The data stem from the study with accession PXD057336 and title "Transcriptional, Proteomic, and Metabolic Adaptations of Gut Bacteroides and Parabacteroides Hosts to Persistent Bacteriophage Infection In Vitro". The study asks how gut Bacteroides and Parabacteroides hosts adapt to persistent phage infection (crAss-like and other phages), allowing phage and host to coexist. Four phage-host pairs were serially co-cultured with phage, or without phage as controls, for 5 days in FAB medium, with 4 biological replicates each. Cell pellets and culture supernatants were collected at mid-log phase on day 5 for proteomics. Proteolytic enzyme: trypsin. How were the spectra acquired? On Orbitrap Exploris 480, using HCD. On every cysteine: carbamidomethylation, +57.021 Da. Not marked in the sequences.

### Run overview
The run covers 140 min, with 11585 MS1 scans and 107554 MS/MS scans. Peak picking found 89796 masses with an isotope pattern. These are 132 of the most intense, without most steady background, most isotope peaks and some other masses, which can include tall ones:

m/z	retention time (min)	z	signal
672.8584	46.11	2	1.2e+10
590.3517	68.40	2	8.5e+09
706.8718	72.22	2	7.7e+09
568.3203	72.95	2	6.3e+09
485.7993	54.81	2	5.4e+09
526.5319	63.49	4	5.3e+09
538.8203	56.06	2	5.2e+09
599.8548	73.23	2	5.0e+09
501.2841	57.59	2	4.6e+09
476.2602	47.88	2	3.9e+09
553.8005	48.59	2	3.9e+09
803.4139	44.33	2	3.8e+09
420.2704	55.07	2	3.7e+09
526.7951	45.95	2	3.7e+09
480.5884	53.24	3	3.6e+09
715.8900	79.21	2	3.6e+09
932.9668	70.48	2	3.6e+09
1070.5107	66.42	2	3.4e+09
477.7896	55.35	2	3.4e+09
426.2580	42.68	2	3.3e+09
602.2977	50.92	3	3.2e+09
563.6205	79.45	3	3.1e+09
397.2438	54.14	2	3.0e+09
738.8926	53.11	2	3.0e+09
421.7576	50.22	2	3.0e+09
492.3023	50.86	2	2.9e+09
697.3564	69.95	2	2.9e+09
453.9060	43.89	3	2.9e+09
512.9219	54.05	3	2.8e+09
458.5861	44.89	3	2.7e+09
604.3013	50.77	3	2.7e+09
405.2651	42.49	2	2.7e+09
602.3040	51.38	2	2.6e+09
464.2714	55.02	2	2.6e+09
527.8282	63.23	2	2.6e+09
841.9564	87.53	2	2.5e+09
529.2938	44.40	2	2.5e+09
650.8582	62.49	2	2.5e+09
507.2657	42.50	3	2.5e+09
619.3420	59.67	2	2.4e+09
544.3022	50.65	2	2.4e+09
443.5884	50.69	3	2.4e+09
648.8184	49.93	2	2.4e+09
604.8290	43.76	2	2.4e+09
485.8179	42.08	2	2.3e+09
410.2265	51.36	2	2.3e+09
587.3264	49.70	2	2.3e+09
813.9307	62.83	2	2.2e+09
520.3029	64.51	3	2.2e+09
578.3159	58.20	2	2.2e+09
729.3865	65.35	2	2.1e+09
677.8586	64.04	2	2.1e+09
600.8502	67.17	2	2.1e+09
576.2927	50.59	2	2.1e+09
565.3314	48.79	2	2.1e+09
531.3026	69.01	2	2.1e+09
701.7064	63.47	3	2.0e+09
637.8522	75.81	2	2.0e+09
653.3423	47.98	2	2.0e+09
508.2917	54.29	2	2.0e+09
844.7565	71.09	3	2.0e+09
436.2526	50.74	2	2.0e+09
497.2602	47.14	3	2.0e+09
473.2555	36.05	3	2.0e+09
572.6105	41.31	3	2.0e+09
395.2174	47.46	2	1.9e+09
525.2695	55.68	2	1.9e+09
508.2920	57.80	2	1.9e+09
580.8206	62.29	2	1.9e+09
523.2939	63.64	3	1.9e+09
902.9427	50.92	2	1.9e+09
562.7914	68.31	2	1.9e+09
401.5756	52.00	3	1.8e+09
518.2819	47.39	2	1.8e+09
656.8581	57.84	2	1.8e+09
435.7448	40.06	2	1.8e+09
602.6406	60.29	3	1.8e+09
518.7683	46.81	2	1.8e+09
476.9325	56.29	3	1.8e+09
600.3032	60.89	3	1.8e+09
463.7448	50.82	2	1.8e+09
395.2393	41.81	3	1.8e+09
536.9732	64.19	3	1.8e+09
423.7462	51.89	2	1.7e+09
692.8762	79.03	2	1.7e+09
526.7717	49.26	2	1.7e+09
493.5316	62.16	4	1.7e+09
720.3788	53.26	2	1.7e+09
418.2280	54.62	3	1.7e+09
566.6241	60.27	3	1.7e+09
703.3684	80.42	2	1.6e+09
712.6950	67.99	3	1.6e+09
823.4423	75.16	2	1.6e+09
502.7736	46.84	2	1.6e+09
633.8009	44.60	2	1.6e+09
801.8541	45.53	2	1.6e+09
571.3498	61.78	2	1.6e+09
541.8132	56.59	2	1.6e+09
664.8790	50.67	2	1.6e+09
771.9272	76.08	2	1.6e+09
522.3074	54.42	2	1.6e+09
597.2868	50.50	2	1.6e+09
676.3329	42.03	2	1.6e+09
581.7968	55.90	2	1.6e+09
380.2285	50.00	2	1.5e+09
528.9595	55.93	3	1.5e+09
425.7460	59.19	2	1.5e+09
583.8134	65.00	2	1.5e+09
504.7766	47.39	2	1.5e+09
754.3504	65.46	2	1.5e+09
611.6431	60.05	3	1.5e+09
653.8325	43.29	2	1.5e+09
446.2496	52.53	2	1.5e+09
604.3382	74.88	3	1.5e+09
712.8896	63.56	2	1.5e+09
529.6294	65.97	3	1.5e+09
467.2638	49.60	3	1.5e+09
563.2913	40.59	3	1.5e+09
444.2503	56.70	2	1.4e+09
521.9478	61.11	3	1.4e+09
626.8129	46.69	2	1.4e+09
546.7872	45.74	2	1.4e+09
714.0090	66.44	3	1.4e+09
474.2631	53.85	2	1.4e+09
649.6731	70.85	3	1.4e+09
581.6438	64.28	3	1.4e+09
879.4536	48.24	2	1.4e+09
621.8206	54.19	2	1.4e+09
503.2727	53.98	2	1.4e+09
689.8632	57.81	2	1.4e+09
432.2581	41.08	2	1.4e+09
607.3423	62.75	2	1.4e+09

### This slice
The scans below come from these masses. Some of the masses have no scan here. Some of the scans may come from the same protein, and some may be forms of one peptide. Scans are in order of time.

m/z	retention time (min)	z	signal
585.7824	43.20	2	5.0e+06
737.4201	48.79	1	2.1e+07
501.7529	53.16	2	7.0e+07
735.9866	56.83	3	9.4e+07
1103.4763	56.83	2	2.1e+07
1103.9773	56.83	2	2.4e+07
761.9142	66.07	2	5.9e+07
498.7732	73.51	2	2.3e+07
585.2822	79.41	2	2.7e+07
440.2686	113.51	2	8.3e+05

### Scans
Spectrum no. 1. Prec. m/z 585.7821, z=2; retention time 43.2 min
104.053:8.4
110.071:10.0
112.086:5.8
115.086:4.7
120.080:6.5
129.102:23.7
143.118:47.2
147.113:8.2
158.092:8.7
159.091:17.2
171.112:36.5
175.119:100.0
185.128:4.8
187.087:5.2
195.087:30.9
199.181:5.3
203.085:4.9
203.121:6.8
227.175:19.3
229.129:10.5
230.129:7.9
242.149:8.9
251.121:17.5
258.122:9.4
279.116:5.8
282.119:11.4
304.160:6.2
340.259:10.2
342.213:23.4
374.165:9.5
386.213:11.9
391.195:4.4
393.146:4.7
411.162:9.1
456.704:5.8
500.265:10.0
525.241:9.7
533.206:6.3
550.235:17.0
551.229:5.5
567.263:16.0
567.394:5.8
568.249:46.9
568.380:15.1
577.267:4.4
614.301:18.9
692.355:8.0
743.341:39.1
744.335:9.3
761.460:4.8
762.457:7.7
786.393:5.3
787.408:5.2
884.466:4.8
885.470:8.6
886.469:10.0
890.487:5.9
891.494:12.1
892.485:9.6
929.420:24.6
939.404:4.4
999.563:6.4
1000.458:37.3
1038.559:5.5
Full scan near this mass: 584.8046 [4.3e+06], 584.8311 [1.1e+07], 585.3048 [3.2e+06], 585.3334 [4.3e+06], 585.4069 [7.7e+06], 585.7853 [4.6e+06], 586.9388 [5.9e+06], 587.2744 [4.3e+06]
Rank 1: AVAWENNPNR
Certainty: 0.90
Alternatives: none found
Ions assigned: y1+ at 175.119, y3+ at 386.213, y5+ at 614.301, y6+ at 743.341, y7+ at 929.420, y8+ at 1000.458, b2+ at 171.112, b3+ at 242.149, y1-NH3+ at 158.092, y7-NH3++ at 456.704, a2+ at 143.118, parent-NH3++ at 577.267, int AW-CO at 230.129, int AW at 258.122, immonium R-NH3 at 112.086, immonium W at 159.091

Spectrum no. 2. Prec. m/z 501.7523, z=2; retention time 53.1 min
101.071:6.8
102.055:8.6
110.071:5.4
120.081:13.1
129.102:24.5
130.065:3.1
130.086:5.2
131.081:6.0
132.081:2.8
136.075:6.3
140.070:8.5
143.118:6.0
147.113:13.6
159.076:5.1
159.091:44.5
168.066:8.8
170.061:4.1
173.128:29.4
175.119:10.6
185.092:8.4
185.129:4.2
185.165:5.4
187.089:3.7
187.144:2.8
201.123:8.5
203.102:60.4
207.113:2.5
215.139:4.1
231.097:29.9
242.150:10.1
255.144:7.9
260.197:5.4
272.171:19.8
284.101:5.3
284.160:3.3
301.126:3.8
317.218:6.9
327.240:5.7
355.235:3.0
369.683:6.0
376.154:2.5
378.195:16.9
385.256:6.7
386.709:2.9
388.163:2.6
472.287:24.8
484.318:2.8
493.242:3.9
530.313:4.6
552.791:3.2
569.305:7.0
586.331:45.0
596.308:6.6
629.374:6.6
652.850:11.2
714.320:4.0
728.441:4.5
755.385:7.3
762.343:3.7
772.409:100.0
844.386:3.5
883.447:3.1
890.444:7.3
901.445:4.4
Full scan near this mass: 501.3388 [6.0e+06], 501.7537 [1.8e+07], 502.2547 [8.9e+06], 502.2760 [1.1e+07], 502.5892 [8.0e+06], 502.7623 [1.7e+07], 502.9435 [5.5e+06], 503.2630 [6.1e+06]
Rank 1: TEWNSLPR
Certainty: 0.99
Alternatives: none found
Ions assigned: y1+ at 175.119, y2+ at 272.171, y3+ at 385.256, y4+ at 472.287, y5+ at 586.331, y6+ at 772.409, y6++ at 386.709, y7+ at 901.445, b2+ at 231.097, y2-NH3+ at 255.144, y5-NH3+ at 569.305, y6-NH3+ at 755.385, y6-NH3++ at 378.195, y7-H2O+ at 883.447, a2+ at 203.102, parent-NH3++ at 493.242, int SL-CO at 173.128, int SL at 201.123, int WN at 301.126, int WNS at 388.163, immonium E at 102.055, immonium W at 159.091

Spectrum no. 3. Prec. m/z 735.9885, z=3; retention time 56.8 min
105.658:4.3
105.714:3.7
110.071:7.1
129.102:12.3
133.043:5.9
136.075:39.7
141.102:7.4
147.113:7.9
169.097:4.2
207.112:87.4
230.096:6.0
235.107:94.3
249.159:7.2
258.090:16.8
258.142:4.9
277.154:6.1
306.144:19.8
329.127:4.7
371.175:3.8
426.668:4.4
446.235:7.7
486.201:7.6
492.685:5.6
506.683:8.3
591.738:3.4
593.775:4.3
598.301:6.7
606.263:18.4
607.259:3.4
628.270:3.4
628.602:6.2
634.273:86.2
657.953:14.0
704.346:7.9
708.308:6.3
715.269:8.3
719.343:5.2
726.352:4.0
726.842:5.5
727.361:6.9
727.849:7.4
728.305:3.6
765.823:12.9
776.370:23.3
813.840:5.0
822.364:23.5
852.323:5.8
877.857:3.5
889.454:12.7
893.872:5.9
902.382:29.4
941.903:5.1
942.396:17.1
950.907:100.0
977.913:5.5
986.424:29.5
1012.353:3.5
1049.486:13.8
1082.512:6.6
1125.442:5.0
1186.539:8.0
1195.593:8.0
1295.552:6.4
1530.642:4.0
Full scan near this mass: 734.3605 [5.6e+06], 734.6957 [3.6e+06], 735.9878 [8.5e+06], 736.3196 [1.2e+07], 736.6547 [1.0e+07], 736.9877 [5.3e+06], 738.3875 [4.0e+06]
Rank 1: AYAPCIDNDHCLGICGNQK
Certainty: 0.99
Alternatives: none found
Ions assigned: y1+ at 147.113, y4+ at 446.235, y5+ at 606.263, y6+ at 719.343, y7+ at 776.370, y8+ at 889.454, y9+ at 1049.486, y10+ at 1186.539, y10++ at 593.775, y12++ at 708.308, y13+ at 1530.642, y13++ at 765.823, y14++ at 822.364, y15++ at 902.382, y16++ at 950.907, y16+++ at 634.273, y17++ at 986.424, y17+++ at 657.953, b2+ at 235.107, b3+ at 306.144, y1-H2O+ at 129.102, y2-NH3+ at 258.142, y15-NH3++ at 893.872, y16-H2O++ at 941.903, y16-NH3++ at 942.396, y17-NH3++ at 977.913, a2+ at 207.112, int AP-CO at 141.102, int AP at 169.097, int PC-CO at 230.096, int PC at 258.090, int APC at 329.127, int PCI at 371.175, int PCID at 486.201, int PCIDND at 715.269, immonium H at 110.071, immonium C(cam) at 133.043, immonium Y at 136.075

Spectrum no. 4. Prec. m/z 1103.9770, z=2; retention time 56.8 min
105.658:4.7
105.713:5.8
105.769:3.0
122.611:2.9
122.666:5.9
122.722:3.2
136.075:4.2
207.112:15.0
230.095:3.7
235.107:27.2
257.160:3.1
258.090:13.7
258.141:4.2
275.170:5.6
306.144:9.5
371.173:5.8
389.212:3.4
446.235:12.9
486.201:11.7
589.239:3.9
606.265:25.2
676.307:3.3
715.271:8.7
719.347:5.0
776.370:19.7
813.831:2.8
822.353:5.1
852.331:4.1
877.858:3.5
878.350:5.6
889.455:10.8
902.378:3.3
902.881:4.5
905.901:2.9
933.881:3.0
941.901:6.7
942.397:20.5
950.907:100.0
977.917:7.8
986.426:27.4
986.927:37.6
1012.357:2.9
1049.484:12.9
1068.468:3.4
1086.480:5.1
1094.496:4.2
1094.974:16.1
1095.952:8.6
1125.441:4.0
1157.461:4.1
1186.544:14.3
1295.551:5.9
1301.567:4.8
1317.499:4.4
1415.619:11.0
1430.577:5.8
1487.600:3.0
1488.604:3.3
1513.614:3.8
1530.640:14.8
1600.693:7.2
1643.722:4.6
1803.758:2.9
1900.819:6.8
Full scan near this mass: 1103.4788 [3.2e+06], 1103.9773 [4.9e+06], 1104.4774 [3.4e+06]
Rank 1: AYAPCIDNDHCLGICGNQK with an M+1 precursor
Certainty: 0.99
Alternatives: none found
Ions assigned: y2+ at 275.170, y3+ at 389.212, y4+ at 446.235, y5+ at 606.265, y6+ at 719.347, y7+ at 776.370, y8+ at 889.455, y9+ at 1049.484, y10+ at 1186.544, y11+ at 1301.567, y12+ at 1415.619, y13+ at 1530.640, y14+ at 1643.722, y15+ at 1803.758, y15++ at 902.378, y16+ at 1900.819, y16++ at 950.907, y17++ at 986.426, b2+ at 235.107, b3+ at 306.144, b6+ at 676.307, b10+ at 1157.461, b11+ at 1317.499, b12+ at 1430.577, b13+ at 1487.600, b14+ at 1600.693, y2-H2O+ at 257.160, y2-NH3+ at 258.141, y5-NH3+ at 589.239, y13-NH3+ at 1513.614, y16-H2O++ at 941.901, y16-NH3++ at 942.397, y17-NH3++ at 977.917, a2+ at 207.112, int PC-CO at 230.095, int PC at 258.090, int PCI at 371.173, int PCID at 486.201, int PCIDND at 715.271, immonium Y at 136.075, y15++ isotope at 902.881, y17++ isotope at 986.927, b13+ isotope at 1488.604

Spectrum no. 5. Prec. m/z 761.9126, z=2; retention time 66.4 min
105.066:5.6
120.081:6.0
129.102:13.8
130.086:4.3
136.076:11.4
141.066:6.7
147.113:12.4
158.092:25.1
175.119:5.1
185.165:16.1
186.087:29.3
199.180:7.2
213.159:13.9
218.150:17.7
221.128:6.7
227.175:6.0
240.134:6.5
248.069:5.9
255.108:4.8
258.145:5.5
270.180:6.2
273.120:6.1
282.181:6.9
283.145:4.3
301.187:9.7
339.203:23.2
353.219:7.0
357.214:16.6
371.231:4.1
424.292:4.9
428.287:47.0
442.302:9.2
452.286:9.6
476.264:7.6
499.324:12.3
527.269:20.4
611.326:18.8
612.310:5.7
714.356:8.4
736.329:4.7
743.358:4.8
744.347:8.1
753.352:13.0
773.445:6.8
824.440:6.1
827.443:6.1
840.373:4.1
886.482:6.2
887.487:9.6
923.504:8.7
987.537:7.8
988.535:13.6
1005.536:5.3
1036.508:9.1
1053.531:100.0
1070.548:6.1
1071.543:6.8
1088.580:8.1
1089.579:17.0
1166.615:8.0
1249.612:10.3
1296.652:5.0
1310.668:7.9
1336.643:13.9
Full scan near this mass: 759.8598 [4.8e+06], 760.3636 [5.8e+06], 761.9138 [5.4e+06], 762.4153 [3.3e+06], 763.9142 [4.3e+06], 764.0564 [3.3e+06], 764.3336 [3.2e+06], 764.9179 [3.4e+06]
Rank 1: VLGSIPELGNNQPGK
Certainty: 0.99
Alternatives: none found
Ions assigned: y1+ at 147.113, y3+ at 301.187, y7+ at 714.356, y8+ at 827.443, y10+ at 1053.531, y10++ at 527.269, y11+ at 1166.615, y13+ at 1310.668, b2+ at 213.159, b3+ at 270.180, b4+ at 357.214, y1-H2O+ at 129.102, y1-NH3+ at 130.086, y10-NH3+ at 1036.508, b4-H2O+ at 339.203, b5-H2O+ at 452.286, a2+ at 185.165, int LGS-H2O at 240.134, int LGS at 258.145, int LGSI at 371.231

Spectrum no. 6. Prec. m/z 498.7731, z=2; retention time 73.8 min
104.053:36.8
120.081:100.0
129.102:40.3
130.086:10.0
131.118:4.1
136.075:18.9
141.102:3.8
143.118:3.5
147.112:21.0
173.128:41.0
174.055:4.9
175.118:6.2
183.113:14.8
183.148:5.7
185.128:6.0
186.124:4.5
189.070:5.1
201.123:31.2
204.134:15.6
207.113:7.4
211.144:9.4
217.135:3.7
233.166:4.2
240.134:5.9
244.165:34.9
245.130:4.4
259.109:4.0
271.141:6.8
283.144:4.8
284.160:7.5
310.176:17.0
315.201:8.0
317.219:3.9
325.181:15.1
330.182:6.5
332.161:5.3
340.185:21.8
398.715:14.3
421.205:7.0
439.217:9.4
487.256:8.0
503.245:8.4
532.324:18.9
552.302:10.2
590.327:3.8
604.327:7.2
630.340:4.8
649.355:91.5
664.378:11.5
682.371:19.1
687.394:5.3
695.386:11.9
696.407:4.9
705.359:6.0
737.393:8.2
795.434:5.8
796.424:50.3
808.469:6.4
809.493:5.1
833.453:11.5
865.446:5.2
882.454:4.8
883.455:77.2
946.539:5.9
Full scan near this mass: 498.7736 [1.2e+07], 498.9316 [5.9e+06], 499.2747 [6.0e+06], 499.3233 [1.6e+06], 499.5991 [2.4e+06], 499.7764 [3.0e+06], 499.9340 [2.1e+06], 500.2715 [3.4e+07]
Rank 1: ISFPLEYK
Certainty: 0.99
Alternatives: none found
Ions assigned: y1+ at 147.112, y2+ at 310.176, y3+ at 439.217, y4+ at 552.302, y5+ at 649.355, y5++ at 325.181, y6+ at 796.424, y6++ at 398.715, y7+ at 883.455, b2+ at 201.123, y1-H2O+ at 129.102, y1-NH3+ at 130.086, y3-H2O+ at 421.205, y7-H2O+ at 865.446, b2-H2O+ at 183.113, b3-H2O+ at 330.182, a2+ at 173.128, int PL-CO at 183.148, int PL at 211.144, int FP-CO at 217.135, int FP at 245.130, int SFP at 332.161, int PLE at 340.185, int FPLE at 487.256, immonium F at 120.081, immonium Y at 136.075
Probable second peptide in the scan: MGVNFIKDCIIGK/3 at m/z 498.93, with b2+ at 189.070, y2+ at 204.134, y3+ at 317.219, y6+ at 705.359, y7+ at 833.453, y8+ at 946.539

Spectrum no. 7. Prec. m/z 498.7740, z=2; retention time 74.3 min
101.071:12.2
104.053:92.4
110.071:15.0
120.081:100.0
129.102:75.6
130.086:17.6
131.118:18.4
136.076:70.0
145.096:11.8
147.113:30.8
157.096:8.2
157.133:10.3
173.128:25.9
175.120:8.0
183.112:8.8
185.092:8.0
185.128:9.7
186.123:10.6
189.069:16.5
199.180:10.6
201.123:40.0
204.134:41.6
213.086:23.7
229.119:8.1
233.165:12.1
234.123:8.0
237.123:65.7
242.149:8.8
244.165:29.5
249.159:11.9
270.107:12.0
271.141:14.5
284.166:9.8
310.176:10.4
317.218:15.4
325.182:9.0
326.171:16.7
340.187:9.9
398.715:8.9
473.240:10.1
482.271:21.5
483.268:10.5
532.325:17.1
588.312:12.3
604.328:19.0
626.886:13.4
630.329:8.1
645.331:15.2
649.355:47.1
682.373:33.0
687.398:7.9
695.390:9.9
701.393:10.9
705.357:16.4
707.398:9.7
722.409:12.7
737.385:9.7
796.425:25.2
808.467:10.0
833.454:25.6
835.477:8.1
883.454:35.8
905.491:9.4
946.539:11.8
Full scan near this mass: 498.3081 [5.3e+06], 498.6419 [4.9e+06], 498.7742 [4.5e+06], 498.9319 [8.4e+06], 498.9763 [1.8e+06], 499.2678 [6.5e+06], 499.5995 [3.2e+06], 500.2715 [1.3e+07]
Same precursor as scan 6 and at about the same time. Recurring here: scan 6's b2+, y1+, y2+, y5+, y5++, y6+, y6++ and y7+.
Rank 1: ISFPLEYK
Certainty: 0.99
Alternatives: none found
Ions assigned: y1+ at 147.113, y2+ at 310.176, y5+ at 649.355, y5++ at 325.182, y6+ at 796.425, y6++ at 398.715, y7+ at 883.454, b2+ at 201.123, y1-H2O+ at 129.102, y1-NH3+ at 130.086, b2-H2O+ at 183.112, a2+ at 173.128, int PLE at 340.187, immonium F at 120.081, immonium Y at 136.076
Probable second peptide in the scan: MGVNFIKDCIIGK/3 at m/z 498.93, with b2+ at 189.069, y2+ at 204.134, y3+ at 317.218, y6+ at 705.357, y7+ at 833.454, y8+ at 946.539

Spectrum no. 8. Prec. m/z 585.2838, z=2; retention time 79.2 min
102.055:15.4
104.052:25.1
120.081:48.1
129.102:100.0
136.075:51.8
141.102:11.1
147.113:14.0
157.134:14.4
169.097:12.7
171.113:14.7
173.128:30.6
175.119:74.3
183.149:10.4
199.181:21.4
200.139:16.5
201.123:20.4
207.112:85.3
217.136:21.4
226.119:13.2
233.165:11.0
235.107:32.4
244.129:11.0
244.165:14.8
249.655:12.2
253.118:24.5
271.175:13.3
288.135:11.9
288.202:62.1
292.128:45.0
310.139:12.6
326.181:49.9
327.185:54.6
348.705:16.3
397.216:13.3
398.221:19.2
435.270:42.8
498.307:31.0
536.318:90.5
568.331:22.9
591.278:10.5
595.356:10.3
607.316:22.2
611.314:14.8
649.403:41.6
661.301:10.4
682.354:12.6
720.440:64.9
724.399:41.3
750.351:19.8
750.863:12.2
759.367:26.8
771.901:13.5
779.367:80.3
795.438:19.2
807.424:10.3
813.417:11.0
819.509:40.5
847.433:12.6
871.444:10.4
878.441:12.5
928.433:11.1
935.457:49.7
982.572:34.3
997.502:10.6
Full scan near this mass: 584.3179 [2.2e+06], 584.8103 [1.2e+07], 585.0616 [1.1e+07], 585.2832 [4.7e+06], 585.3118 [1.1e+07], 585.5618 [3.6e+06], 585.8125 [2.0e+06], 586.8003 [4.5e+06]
Rank 1: SFGVGDFGDLR
Certainty: 0.99
Alternatives: none found
Ions assigned: y1+ at 175.119, y2+ at 288.202, y5+ at 607.316, y7+ at 779.367, y8+ at 878.441, y9+ at 935.457, b2+ at 235.107, b3+ at 292.128, y2-NH3+ at 271.175, a2+ at 207.112, immonium F at 120.081
Probable second peptide in the scan: ILRDPEASDNDKYVALTFLR/4 at m/z 584.81, with y3+ at 435.270, y4+ at 536.318, b5+ at 595.356, y5+ at 649.403, y6+ at 720.440, b6+ at 724.399, b7+ at 795.438, y7+ at 819.509, y8+ at 982.572

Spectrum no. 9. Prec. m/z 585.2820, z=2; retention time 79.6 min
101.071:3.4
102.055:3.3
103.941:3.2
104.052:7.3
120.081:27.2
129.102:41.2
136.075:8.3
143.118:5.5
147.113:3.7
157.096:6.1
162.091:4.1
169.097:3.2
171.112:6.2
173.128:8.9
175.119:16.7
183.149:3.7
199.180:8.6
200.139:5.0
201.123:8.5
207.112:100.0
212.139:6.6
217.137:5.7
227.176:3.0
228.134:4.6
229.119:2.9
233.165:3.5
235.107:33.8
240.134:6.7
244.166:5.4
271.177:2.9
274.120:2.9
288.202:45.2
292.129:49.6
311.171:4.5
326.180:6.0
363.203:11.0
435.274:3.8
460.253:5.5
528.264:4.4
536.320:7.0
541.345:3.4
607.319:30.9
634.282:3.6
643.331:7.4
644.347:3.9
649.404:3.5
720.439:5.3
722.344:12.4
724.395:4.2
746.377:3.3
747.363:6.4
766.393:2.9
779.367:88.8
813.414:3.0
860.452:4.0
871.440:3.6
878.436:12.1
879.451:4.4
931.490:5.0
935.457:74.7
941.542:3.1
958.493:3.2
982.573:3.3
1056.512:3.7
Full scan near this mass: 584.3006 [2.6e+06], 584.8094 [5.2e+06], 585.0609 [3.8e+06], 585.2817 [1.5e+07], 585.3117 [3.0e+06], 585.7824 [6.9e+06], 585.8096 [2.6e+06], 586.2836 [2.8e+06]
Same precursor as scan 8 and at about the same time. The peaks in common include scan 8's b2+, b3+, y1+, y2+, y5+, y7+, y8+ and y9+.
Rank 1: SFGVGDFGDLR
Certainty: 0.99
Alternatives: none found
Ions assigned: y1+ at 175.119, y2+ at 288.202, y4+ at 460.253, y5+ at 607.319, y6+ at 722.344, y7+ at 779.367, y8+ at 878.436, y9+ at 935.457, b2+ at 235.107, b3+ at 292.129, y2-NH3+ at 271.177, b3-H2O+ at 274.120, a2+ at 207.112, int GV-CO at 129.102, int GV at 157.096, int DL-CO at 201.123, int DL at 229.119, immonium F at 120.081
Probable second peptide in the scan: ILRDPEASDNDKYVALTFLR/4 at m/z 584.81, with b2+ at 227.176, y3+ at 435.274, y4+ at 536.320, y5+ at 649.404, y6+ at 720.439, b6+ at 724.395, y8+ at 982.573

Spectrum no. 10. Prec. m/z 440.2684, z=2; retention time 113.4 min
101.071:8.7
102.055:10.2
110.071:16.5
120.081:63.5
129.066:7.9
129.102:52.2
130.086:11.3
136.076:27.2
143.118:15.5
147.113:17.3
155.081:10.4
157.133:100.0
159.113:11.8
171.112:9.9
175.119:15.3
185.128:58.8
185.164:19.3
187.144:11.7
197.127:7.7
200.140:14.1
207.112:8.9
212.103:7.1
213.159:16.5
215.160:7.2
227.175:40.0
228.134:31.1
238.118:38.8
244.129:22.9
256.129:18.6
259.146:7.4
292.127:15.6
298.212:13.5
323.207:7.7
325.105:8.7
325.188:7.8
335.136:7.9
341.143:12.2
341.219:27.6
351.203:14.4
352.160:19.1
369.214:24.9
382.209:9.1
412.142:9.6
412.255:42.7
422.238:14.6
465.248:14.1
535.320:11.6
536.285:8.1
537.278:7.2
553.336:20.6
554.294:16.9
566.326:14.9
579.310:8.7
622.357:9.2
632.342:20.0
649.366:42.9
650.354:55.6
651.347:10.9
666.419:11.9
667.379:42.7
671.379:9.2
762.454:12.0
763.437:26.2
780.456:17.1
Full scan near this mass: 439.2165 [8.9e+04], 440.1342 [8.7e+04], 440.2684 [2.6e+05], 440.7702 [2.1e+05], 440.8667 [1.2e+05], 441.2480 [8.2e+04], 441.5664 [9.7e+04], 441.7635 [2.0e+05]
Rank 1: VLTSKGFK
Certainty: 0.98
Alternatives: none found
Ions assigned: y1+ at 147.113, y3+ at 351.203, y5+ at 566.326, y6+ at 667.379, y7+ at 780.456, b2+ at 213.159, y1-H2O+ at 129.102, y1-NH3+ at 130.086, y6-H2O+ at 649.366, y6-NH3+ at 650.354, y6-H2O++ at 325.188, y7-H2O+ at 762.454, y7-NH3+ at 763.437, a2+ at 185.164, immonium F at 120.081

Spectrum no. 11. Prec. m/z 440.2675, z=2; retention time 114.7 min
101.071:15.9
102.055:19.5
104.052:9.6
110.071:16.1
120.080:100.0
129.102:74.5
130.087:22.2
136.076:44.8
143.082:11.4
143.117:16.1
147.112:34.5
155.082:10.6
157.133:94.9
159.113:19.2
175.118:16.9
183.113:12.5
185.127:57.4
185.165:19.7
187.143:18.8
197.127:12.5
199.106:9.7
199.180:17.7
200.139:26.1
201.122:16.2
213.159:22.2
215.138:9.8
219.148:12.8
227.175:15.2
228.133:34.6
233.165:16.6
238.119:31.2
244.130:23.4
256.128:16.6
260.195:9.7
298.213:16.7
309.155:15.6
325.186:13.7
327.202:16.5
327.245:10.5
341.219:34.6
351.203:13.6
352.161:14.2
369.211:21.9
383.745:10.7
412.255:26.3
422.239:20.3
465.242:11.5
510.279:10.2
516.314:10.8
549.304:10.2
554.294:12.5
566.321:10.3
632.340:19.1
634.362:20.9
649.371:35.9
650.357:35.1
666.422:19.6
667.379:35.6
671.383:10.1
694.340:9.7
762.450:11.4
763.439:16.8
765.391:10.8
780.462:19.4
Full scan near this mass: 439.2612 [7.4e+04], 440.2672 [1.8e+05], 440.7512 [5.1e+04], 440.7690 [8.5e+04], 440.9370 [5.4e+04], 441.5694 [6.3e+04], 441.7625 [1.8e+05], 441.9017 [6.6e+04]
Same precursor as scan 10. The peaks in common include scan 10's b2+, y1+, y3+, y5+, y6+ and y7+.
Rank 1: VLTSKGFK
Certainty: 0.98
Alternatives: none found
Ions assigned: y1+ at 147.112, y3+ at 351.203, y5+ at 566.321, y6+ at 667.379, y7+ at 780.462, b2+ at 213.159, y1-H2O+ at 129.102, y1-NH3+ at 130.087, y5-NH3+ at 549.304, y6-H2O+ at 649.371, y6-NH3+ at 650.357, y6-H2O++ at 325.186, y7-H2O+ at 762.450, y7-NH3+ at 763.439, a2+ at 185.165, immonium F at 120.080

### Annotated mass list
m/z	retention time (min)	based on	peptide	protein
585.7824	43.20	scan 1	AVAWENNPNR	4-alpha-glucanotransferase (A0A3E4KYL9)
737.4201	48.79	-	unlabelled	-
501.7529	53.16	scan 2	TEWNSLPR	4-alpha-glucanotransferase (A0A3E4KYL9)
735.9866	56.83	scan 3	AYAPCIDNDHCLGICGNQK	4-alpha-glucanotransferase (A0A3E4KYL9)
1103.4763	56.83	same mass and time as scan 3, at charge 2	AYAPCIDNDHCLGICGNQK	4-alpha-glucanotransferase (A0A3E4KYL9)
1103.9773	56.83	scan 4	AYAPCIDNDHCLGICGNQK with an M+1 precursor	4-alpha-glucanotransferase (A0A3E4KYL9)
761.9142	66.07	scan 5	VLGSIPELGNNQPGK	4-alpha-glucanotransferase (A0A3E4KYL9)
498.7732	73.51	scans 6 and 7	ISFPLEYK	4-alpha-glucanotransferase (A0A3E4KYL9)
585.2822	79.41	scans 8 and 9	SFGVGDFGDLR	4-alpha-glucanotransferase (A0A3E4KYL9)
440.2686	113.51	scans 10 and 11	VLTSKGFK	a variant or close relative of 4-alpha-glucanotransferase (A0A3E4KYL9)

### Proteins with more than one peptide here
- Scans 1, 2, 3, 4, 5, 6, 7, 8, 9, 10 and 11: 7 peptides of 4-alpha-glucanotransferase (DWX27_15675, A0A3E4KYL9, Bacteroides intestinalis) or of its close relatives.